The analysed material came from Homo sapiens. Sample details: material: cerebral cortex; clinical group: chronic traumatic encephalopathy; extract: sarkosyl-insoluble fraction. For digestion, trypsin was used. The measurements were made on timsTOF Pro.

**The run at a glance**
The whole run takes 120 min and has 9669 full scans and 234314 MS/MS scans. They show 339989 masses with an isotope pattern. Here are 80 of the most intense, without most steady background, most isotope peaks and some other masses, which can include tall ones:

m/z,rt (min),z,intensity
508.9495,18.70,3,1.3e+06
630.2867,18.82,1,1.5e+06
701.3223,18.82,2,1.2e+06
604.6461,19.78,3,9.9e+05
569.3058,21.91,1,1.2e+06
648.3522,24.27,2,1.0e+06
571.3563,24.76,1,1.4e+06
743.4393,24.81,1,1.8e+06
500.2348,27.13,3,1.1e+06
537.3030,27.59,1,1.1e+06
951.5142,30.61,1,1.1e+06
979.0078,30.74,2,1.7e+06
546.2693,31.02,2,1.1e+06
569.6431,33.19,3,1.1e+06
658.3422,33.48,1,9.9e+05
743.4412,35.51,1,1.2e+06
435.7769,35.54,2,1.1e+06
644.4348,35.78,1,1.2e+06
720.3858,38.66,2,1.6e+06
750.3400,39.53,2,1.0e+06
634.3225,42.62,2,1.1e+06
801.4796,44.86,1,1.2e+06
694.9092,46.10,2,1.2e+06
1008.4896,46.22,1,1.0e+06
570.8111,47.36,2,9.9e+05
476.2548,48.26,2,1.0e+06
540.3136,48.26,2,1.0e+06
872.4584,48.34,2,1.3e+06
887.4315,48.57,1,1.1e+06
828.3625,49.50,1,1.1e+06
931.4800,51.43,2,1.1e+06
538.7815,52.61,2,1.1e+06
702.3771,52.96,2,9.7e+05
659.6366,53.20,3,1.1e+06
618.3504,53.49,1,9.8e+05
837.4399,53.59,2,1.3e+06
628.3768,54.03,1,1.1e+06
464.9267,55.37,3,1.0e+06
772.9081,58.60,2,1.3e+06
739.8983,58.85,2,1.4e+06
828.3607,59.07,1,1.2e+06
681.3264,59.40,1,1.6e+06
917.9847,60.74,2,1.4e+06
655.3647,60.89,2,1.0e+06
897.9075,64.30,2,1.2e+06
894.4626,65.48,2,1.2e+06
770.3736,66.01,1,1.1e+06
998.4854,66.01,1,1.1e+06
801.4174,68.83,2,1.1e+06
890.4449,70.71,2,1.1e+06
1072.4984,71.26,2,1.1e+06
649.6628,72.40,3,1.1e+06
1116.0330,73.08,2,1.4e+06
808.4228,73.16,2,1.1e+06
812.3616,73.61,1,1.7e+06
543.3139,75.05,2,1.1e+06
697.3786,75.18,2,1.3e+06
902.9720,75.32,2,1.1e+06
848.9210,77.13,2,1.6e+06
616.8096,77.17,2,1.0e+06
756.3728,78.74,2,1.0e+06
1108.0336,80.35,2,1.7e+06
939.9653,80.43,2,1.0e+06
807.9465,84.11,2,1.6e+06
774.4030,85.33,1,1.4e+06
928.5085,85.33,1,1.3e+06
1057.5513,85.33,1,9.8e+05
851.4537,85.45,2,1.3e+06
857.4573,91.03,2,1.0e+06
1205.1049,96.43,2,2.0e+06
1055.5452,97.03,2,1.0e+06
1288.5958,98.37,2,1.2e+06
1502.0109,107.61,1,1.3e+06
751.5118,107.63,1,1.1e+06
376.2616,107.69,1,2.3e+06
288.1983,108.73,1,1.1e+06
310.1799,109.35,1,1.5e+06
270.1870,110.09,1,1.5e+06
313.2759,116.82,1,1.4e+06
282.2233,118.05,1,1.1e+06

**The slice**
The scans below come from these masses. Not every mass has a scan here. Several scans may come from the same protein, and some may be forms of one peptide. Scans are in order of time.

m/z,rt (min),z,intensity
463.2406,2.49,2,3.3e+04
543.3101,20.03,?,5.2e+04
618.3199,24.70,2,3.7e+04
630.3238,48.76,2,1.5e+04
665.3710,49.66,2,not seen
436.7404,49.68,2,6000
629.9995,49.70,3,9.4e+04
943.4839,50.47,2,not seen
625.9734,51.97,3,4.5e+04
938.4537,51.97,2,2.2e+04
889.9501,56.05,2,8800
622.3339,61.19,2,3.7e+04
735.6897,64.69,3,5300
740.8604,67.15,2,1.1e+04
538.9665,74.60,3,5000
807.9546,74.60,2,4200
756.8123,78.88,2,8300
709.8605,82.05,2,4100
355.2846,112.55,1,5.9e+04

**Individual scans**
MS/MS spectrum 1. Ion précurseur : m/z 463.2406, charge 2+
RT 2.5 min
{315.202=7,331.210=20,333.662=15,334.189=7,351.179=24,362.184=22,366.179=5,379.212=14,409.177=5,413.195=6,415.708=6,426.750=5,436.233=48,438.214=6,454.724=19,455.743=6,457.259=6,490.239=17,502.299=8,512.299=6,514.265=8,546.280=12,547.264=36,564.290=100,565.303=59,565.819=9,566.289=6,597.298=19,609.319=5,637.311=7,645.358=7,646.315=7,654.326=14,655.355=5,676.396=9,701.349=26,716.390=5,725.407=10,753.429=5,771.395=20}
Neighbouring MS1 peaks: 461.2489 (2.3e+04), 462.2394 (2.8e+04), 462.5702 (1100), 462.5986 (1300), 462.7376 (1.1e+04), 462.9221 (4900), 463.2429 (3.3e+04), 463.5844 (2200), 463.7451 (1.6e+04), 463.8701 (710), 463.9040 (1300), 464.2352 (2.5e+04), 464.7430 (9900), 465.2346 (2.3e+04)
Ion assignments: 436.23: y3; 564.29: y4; 701.35: y5; 351.18: y5 2+; 362.18: b3; 490.24: b4; 637.31: b5; 546.28: y4-H2O; 547.26: y4-NH3; 334.19: a3; 609.32: a5; 454.72: parent-NH3 2+; 379.21: internal-IHQ; 413.20: internal-HQF
Putative IDs: {"[Glu->pyro-Glu]-EIHQFNR": "uncertain"}
From: Spectrin beta chain, non-erythrocytic 1 (SPTBN1, Q01082), if the peptide is right

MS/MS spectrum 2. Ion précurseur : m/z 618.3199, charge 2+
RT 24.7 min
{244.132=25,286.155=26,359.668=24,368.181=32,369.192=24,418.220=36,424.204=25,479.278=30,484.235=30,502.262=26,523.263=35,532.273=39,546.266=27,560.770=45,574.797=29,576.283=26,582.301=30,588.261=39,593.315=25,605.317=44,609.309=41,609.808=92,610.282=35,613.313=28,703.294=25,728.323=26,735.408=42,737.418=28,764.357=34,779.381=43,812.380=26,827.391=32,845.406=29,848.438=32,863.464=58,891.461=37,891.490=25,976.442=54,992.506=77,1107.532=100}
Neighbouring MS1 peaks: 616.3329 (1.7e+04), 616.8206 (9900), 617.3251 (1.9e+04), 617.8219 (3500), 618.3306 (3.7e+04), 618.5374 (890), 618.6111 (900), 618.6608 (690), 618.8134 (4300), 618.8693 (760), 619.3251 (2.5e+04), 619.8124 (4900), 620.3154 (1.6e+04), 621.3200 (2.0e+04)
Ion assignments: 735.41: y7; 863.46: y8; 992.51: y9; 1107.53: y10; 244.13: b2; 588.26: b5; 845.41: b8; 976.44: b9; 827.39: b8-H2O; 609.31: parent-H2O 2+; 609.81: parent-NH3 2+
Putative IDs: {"KDEQSAVSMLK": "secure"}
From: Spectrin beta chain, non-erythrocytic 1 (SPTBN1, Q01082)

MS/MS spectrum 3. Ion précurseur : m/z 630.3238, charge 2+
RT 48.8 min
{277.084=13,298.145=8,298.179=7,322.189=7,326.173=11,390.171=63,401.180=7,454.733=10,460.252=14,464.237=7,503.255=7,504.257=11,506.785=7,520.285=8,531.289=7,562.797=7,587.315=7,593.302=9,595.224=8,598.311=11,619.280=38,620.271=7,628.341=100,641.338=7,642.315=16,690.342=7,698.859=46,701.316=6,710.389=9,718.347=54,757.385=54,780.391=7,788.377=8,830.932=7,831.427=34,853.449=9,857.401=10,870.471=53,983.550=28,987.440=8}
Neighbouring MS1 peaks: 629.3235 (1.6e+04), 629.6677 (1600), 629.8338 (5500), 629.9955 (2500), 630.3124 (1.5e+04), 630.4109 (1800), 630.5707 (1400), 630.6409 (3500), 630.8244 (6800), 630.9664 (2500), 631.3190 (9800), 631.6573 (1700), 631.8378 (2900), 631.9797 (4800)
Ion assignments: 531.29: y4; 628.34: y5; 757.39: y6; 870.47: y7; 983.55: y8; 277.08: b2; 390.17: b3; 503.26: b4; 401.18: y3-NH3; 853.45: y7-NH3; 326.17: b3-CH4SO
Putative IDs: {"M[Oxidation]ELLEPLNER": "secure"}
From: Spectrin beta chain, non-erythrocytic 1 (SPTBN1, Q01082)

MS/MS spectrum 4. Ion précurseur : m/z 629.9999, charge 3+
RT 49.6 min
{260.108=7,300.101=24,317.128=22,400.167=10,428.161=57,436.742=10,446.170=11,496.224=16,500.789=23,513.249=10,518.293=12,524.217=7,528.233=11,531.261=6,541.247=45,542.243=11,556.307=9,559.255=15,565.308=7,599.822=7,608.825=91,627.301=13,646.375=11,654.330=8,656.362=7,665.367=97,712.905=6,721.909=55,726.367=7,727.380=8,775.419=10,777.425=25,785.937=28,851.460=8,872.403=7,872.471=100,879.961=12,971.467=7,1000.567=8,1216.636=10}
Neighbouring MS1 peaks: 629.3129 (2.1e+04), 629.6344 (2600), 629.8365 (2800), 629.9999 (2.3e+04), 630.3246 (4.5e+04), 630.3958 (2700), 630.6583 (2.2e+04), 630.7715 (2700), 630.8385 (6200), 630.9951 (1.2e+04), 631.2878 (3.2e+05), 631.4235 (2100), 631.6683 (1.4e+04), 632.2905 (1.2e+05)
Ion assignments: 646.38: y6; 775.42: y7; 872.47: y8; 436.74: y8 2+; 1000.57: y9; 500.79: y9 2+; 565.31: y10 2+; 1216.64: y11; 608.83: y11 2+; 665.37: y12 2+; 721.91: y13 2+; 785.94: y14 2+; 851.46: y15 2+; 879.96: y16 2+; 446.17: b4; 559.26: b5; 556.31: y10-H2O 2+; 599.82: y11-H2O 2+; 656.36: y12-H2O 2+; 712.91: y13-H2O 2+; 777.43: y14-NH3 2+; 300.10: b3-H2O; 428.16: b4-H2O; 541.25: b5-H2O; 654.33: b6-H2O; 531.26: a5; 260.11: internal-MQ; 317.13: internal-GMQ; 528.23: internal-PETEA; 627.30: internal-PETEAV
Putative IDs: {"EGMQLISEKPETEAVVK": "secure"}
From: Spectrin beta chain, non-erythrocytic 1 (SPTBN1, Q01082)

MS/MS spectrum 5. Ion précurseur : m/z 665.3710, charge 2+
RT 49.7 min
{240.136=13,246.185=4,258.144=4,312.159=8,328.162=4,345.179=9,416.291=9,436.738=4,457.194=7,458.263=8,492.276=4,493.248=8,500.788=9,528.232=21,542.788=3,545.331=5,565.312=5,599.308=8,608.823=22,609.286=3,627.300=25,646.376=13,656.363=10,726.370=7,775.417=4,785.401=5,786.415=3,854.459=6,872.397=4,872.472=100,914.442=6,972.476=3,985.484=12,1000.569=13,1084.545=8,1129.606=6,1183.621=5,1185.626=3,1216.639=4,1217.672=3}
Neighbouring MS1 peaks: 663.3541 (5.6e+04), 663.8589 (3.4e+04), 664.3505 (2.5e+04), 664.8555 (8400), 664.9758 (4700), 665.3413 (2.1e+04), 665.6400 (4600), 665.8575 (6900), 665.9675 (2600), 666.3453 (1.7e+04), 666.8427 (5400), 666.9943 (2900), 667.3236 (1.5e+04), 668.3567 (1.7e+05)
Relative to scan 4, this peptide measures about 558.25 Da lighter. Recurring here: scan 4's y7, y8, y8 2+, y9, y9 2+, y10 2+, y11 and y11 2+.
Ion assignments: 246.19: y2; 416.29: y4; 545.33: y5; 646.38: y6; 775.42: y7; 872.47: y8; 436.74: y8 2+; 1000.57: y9; 500.79: y9 2+; 1129.61: y10; 565.31: y10 2+; 1216.64: y11; 608.82: y11 2+; 458.26: b4; 785.40: b7; 914.44: b8; 985.48: b9; 493.25: b9 2+; 1084.55: b10; 542.79: b10 2+; 1183.62: b11; 854.46: y8-H2O; 492.28: y9-NH3 2+; 312.16: b3-H2O; 656.36: parent-H2O 2+; 240.14: internal-EK-H2O; 258.14: internal-EK; 345.18: internal-SEK; 457.19: internal-PETE; 528.23: internal-PETEA; 627.30: internal-PETEAV
Putative IDs: {"ISEKPETEAVVK": "secure"}
From: Spectrin beta chain, non-erythrocytic 1 (SPTBN1, Q01082)

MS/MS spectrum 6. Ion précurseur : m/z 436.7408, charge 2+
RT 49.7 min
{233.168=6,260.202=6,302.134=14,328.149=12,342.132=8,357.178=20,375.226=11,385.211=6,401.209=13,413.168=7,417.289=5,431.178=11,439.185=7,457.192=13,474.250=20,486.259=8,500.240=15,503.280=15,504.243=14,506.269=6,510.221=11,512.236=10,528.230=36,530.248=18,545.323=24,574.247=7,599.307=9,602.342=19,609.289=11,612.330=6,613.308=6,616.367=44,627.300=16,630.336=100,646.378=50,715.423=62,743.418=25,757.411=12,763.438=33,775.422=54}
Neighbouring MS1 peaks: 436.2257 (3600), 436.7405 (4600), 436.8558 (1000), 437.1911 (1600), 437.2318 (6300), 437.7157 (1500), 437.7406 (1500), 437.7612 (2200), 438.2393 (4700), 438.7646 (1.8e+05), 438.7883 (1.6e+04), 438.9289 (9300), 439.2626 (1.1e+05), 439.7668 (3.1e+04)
Compared with scan 5, this peptide measures about 457.26 Da lighter. Recurring here: scan 5's y5, y6 and y7. Moved by the same mass: that scan's b7 to 328.15 (b3 here), b8 to 457.19 (b4 here), b9 to 528.23 (b5 here), b10 to 627.30 (b6 here).
Ion assignments: 545.32: y5; 646.38: y6; 775.42: y7; 328.15: b3; 457.19: b4; 528.23: b5; 627.30: b6; 757.41: y7-H2O; 439.19: b4-H2O; 510.22: b5-H2O; 609.29: b6-H2O; 599.31: a6; 302.13: internal-TEA; 431.18: internal-ETEA
Putative IDs: {"PETEAVVK": "secure"}
From: Spectrin beta chain, non-erythrocytic 1 (SPTBN1, Q01082)

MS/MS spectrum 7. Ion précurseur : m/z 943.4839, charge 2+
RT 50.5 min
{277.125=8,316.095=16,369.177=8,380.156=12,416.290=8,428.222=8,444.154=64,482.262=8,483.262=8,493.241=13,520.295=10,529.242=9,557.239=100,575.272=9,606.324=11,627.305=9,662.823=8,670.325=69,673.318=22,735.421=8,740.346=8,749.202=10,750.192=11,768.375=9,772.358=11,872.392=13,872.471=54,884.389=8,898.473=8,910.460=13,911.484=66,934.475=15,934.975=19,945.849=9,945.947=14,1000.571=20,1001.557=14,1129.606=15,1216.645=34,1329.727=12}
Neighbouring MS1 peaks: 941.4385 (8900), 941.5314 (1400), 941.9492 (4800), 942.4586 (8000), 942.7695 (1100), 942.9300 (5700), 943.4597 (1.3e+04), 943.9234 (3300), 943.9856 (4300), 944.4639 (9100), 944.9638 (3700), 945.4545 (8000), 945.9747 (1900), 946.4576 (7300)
Relative to scan 4, this peptide measures about 2.02 Da lighter. The peaks in common include scan 4's y8, y9 and y11. Shifted by that mass: that scan's b4 to 444.15, b5 to 557.24.
Ion assignments: 416.29: y4; 872.47: y8; 1000.57: y9; 1129.61: y10; 1216.65: y11; 1329.73: y12; 316.10: b3; 444.15: b4; 557.24: b5; 670.33: b6; 428.22: y8-NH3 2+; 380.16: b4-CH4SO; 493.24: b5-CH4SO; 606.32: b6-CH4SO; 529.24: a5; 911.48: parent-CH4SO 2+; 934.48: parent-H2O 2+; 934.98: parent-NH3 2+
Putative IDs: {"[Glu->pyro-Glu]-EGM[Oxidation]QLISEKPETEAVVK": "favoured"}
From: Spectrin beta chain, non-erythrocytic 1 (SPTBN1, Q01082), if the peptide is right

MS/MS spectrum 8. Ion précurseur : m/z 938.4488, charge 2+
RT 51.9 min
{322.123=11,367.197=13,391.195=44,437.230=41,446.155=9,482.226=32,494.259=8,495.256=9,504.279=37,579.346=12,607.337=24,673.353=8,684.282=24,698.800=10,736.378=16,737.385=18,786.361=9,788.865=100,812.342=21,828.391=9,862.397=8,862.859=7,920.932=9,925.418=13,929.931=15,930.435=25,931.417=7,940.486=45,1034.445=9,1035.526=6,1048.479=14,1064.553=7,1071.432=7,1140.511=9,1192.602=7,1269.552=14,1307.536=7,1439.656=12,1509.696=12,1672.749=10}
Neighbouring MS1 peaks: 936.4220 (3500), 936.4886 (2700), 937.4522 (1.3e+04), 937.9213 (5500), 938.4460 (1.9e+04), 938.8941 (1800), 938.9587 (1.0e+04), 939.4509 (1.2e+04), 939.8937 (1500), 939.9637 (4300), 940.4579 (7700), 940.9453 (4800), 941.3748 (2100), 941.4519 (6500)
Ion assignments: 367.20: y3; 482.23: y4; 684.28: y6; 812.34: y7; 925.42: y8; 1140.51: y10; 1269.55: y11; 1439.66: y13; 788.87: y14 2+; 437.23: b3; 494.26: b4; 607.34: b5; 736.38: b6; 1064.55: b9; 1192.60: b10; 1509.70: b13; 1672.75: b14; 929.93: parent-NH3 2+; 930.44: parent-NH3 2+ 13C
Putative IDs: {"WLHGLESQIQSDDYGK": "secure"}
From: Spectrin beta chain, non-erythrocytic 1 (SPTBN1, Q01082)

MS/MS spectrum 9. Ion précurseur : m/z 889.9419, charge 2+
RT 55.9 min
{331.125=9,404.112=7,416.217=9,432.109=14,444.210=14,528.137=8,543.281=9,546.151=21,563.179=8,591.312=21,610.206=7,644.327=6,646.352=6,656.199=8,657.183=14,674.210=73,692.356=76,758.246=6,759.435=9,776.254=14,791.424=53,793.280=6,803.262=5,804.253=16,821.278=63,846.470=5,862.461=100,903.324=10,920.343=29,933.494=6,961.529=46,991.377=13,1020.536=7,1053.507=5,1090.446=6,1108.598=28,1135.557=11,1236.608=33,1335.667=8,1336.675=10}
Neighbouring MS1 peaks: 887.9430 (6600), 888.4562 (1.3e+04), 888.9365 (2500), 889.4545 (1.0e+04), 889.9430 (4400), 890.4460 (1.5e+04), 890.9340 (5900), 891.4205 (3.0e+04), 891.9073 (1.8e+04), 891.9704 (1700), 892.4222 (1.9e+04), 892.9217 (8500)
Ion assignments: 646.35: y6; 759.44: y7; 846.47: y8; 933.49: y9; 1020.54: y10; 1135.56: y11; 1236.61: y12; 1335.67: y13; 331.13: b3; 444.21: b4; 543.28: b5; 644.33: b6; 416.22: a4; 1336.68: y13 13C
Putative IDs: {"SQN[Deamidated]IVTDSSSLSAEAIR": "favoured", "SQ[Deamidated]NIVTDSSSLSAEAIR": "outside chance"}
Same sequence; the site is what is uncertain.
From: Spectrin beta chain, non-erythrocytic 1 (SPTBN1, Q01082)

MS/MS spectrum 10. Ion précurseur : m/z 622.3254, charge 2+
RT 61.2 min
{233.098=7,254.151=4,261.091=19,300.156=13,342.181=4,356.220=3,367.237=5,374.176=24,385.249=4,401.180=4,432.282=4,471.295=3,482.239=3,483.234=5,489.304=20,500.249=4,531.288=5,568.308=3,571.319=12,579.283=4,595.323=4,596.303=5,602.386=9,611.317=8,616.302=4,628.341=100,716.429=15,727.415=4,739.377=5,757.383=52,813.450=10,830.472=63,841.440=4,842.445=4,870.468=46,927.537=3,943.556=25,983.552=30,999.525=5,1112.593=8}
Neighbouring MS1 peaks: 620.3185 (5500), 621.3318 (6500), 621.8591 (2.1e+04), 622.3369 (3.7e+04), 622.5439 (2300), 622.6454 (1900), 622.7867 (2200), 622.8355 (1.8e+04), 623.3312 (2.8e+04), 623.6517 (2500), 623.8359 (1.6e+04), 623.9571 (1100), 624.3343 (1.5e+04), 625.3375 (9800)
Against scan 3, this peptide measures about 16.00 Da lighter. Recurring here: scan 3's y4, y5, y6, y7 and y8. Moved by the same mass: that scan's b2 to 261.09, b3 to 374.18.
Ion assignments: 531.29: y4; 628.34: y5; 757.38: y6; 870.47: y7; 983.55: y8; 1112.59: y9; 261.09: b2; 374.18: b3; 616.30: b5; 401.18: y3-NH3; 611.32: y5-NH3; 739.38: y6-H2O; 233.10: a2; 356.22: internal-ELL
Putative IDs: {"MELLEPLNER": "secure"}
From: Spectrin beta chain, non-erythrocytic 1 (SPTBN1, Q01082)

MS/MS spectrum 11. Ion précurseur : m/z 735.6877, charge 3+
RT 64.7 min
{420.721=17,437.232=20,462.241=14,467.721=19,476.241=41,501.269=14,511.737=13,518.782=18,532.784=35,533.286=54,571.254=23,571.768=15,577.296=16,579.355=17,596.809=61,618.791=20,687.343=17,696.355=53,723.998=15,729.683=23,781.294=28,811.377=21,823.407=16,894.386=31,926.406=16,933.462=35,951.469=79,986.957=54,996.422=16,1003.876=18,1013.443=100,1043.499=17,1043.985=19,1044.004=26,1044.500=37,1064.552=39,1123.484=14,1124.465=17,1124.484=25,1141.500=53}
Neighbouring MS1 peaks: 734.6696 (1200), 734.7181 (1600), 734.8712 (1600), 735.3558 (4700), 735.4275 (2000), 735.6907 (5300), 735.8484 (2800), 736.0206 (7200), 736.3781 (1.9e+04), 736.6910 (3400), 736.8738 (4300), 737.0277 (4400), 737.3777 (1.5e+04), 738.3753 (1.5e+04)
Against scan 8, the neutral mass is about 329.16 Da heavier. The peaks in common include that scan's b3 and b9. Moved by the same mass: scan 8's b4 to 823.41 (b7 here), y3 to 696.36 (y6 here), y4 to 811.38 (y7 here), y6 to 1013.44 (y9 here), y7 to 1141.50 (y10 here).
Ion assignments: 696.36: y6; 811.38: y7; 926.41: y8; 1013.44: y9; 1141.50: y10; 571.25: y10 2+; 437.23: b3; 823.41: b7; 951.47: b8; 476.24: b8 2+; 1064.55: b9; 532.78: b9 2+; 596.81: b10 2+; 986.96: b17 2+; 1043.50: b18 2+; 996.42: y9-NH3; 1123.48: y10-H2O; 1124.47: y10-NH3; 618.79: y11-H2O 2+; 933.46: b8-H2O; 467.72: b8-NH3 2+; 729.68: parent-H2O 3+; 1044.00: b18 2+ 13C; 1044.50: b18 2+ 13C2
Putative IDs: {"WLHGLESQIQSDDYGKDLT": "secure"}
From: Spectrin beta chain, non-erythrocytic 1 (SPTBN1, Q01082)

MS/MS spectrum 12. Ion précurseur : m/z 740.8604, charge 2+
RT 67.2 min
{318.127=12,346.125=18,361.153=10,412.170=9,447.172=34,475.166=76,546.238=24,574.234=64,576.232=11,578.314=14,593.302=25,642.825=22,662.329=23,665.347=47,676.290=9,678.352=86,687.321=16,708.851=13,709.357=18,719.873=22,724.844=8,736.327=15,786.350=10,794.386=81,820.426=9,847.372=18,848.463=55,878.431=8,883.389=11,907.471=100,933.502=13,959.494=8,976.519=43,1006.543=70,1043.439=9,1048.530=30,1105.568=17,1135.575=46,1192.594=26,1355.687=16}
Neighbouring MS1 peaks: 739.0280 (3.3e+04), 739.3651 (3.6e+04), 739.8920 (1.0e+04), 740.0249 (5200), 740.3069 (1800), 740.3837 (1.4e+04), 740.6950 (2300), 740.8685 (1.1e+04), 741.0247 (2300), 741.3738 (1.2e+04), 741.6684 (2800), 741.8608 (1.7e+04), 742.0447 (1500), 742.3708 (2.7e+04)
Ion assignments: 578.31: y5; 665.35: y6; 794.39: y7; 907.47: y8; 1006.54: y9; 1135.58: y10; 346.13: b2; 475.17: b3; 574.23: b4; 687.32: b5; 318.13: a2; 447.17: a3; 546.24: a4
Putative IDs: {"[Formyl]-MWEVLESTTQTK": "probable"}
From: Spectrin beta chain, non-erythrocytic 1 (SPTBN1, Q01082)

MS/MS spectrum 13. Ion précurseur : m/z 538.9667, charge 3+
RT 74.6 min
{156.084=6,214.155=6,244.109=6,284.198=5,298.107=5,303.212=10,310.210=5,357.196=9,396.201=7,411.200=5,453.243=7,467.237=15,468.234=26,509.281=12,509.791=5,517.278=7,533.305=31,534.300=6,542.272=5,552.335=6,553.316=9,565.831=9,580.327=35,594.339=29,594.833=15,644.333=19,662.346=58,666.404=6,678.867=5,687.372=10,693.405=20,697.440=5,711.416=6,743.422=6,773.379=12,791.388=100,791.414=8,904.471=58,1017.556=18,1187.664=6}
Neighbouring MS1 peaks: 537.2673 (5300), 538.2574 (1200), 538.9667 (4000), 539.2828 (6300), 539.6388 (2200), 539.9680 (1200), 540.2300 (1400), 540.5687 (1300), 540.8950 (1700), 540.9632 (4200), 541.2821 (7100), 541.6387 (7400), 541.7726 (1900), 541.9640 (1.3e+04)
Ion assignments: 303.21: y2; 533.31: y4; 662.35: y5; 791.39: y6; 396.20: y6 2+; 904.47: y7; 1017.56: y8; 509.28: y8 2+; 565.83: y9 2+; 1187.66: y10; 594.34: y10 2+; 687.37: y11 2+; 711.42: b6; 644.33: y5-H2O; 773.38: y6-H2O; 678.87: y11-NH3 2+; 411.20: b3-NH3; 467.24: b4-H2O; 580.33: b5-H2O; 693.41: b6-H2O; 214.16: a2; 244.11: internal-WG; 284.20: internal-GLL
Putative IDs: {"QLWGLLIEETEKR": "secure"}
From: Spectrin beta chain, non-erythrocytic 1 (SPTBN1, Q01082)

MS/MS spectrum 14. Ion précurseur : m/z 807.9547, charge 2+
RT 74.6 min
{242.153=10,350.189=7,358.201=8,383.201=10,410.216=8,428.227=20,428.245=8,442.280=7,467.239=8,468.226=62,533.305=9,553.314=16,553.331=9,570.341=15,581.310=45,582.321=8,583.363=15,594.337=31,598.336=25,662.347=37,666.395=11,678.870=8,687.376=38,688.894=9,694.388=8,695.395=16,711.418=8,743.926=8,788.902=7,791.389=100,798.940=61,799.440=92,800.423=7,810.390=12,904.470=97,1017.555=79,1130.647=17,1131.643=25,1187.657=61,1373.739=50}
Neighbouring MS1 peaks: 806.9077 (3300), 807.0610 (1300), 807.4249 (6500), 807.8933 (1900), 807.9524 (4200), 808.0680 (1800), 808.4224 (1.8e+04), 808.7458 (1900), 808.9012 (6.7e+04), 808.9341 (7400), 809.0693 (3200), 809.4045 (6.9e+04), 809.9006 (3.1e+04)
The same neutral mass as scan 13, in a different charge state and at about the same time. The peaks in common include that scan's y4, y5, y6, y7, y8, y10, y10 2+ and y11 2+.
Ion assignments: 533.31: y4; 662.35: y5; 791.39: y6; 904.47: y7; 1017.56: y8; 1130.65: y9; 1187.66: y10; 594.34: y10 2+; 1373.74: y11; 687.38: y11 2+; 743.93: y12 2+; 242.15: b2; 428.23: b3; 598.34: b5; 711.42: b6; 678.87: y11-NH3 2+; 410.22: b3-H2O; 467.24: b4-H2O; 468.23: b4-NH3; 581.31: b5-NH3; 694.39: b6-NH3; 570.34: a5; 798.94: parent-H2O 2+; 799.44: parent-NH3 2+
Putative IDs: {"QLWGLLIEETEKR": "secure"}
From: Spectrin beta chain, non-erythrocytic 1 (SPTBN1, Q01082)

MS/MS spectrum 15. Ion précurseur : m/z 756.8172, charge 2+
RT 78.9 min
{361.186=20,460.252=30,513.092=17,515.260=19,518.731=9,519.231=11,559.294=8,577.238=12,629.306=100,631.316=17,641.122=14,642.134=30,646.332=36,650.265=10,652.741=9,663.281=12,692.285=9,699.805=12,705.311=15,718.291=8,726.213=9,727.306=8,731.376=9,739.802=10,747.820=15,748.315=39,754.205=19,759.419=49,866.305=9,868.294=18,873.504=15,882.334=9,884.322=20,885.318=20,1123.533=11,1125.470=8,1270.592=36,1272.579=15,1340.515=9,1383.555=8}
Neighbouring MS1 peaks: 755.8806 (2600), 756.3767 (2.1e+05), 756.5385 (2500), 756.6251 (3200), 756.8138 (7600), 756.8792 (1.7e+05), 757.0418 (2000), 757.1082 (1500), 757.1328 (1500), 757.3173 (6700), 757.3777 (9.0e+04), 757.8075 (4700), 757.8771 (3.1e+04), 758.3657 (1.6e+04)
Ion assignments: 361.19: y3; 460.25: y4; 646.33: y5; 759.42: y6; 641.12: b5; 754.21: b6; 629.31: y5-NH3; 726.21: a6; 747.82: parent-H2O 2+
Putative IDs: {"DVEDEILWVGER plus an iron(III) ion in place of three protons (+52.911 Da), site not determined": "uncertain"}
From: Spectrin beta chain, non-erythrocytic 1 (SPTBN1, Q01082), if the peptide is right

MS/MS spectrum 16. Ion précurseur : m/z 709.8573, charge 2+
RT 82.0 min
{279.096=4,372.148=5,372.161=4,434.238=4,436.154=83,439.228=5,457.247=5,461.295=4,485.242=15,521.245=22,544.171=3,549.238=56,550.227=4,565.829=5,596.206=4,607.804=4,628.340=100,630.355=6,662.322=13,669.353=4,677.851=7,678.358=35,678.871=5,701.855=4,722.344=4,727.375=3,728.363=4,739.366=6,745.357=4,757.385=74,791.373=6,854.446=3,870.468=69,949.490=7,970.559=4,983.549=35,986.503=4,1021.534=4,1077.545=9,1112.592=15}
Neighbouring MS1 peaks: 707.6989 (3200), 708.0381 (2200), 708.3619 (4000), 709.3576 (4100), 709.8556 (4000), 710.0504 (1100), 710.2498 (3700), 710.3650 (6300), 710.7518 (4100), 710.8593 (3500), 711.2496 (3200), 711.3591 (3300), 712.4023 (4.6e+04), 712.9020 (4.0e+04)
Against scan 10, the neutral mass is about 175.06 Da heavier. Recurring here: scan 10's y5, y6, y7, y8 and y9. Shifted by that mass: scan 10's b2 to 436.15 (b3 here), b3 to 549.24 (b4 here).
Ion assignments: 628.34: y5; 757.39: y6; 870.47: y7; 983.55: y8; 1112.59: y9; 436.15: b3; 549.24: b4; 662.32: b5; 739.37: y6-H2O; 521.25: a4
Putative IDs: {"[Formyl]-FMELLEPLNER": "probable"}
From: Spectrin beta chain, non-erythrocytic 1 (SPTBN1, Q01082)

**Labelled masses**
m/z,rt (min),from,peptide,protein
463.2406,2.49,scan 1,[Glu->pyro-Glu]-EIHQFNR (only a guess),"SPTBN1, if the peptide is right"
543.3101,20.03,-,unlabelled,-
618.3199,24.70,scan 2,KDEQSAVSMLK,SPTBN1
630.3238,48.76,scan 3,M[Oxidation]ELLEPLNER,SPTBN1
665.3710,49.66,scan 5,ISEKPETEAVVK,SPTBN1
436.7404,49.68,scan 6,PETEAVVK,SPTBN1
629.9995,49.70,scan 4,EGMQLISEKPETEAVVK,SPTBN1
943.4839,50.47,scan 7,[Glu->pyro-Glu]-EGM[Oxidation]QLISEKPETEAVVK (uncertain),"SPTBN1, if the peptide is right"
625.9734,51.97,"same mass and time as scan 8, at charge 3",WLHGLESQIQSDDYGK,SPTBN1
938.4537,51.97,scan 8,WLHGLESQIQSDDYGK,SPTBN1
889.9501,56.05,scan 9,SQN[Deamidated]IVTDSSSLSAEAIR (site uncertain),SPTBN1
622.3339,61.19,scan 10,MELLEPLNER,SPTBN1
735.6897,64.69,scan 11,WLHGLESQIQSDDYGKDLT,SPTBN1
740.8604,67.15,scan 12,[Formyl]-MWEVLESTTQTK,SPTBN1
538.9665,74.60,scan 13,QLWGLLIEETEKR,SPTBN1
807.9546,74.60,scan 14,QLWGLLIEETEKR,SPTBN1
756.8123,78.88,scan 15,"DVEDEILWVGER, carrying an iron(III) ion in place of three protons (+52.911 Da) at an undetermined site (only a guess)","SPTBN1, if the peptide is right"
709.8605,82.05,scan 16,[Formyl]-FMELLEPLNER,SPTBN1
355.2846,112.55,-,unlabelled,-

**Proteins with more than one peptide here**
- Scans 2, 3, 4, 5, 6, 8, 9, 10, 11, 12, 13, 14 and 16: 11 peptides of Spectrin beta chain, non-erythrocytic 1 (SPTBN1, Q01082). These scans cover residues 1336-1352, 1361-1372, 1395-1413, 1467-1477, 1548-1564, 1572-1584 and 1622-1632 of its 2364 residues. Scans 1, 7 and 15 may belong here too.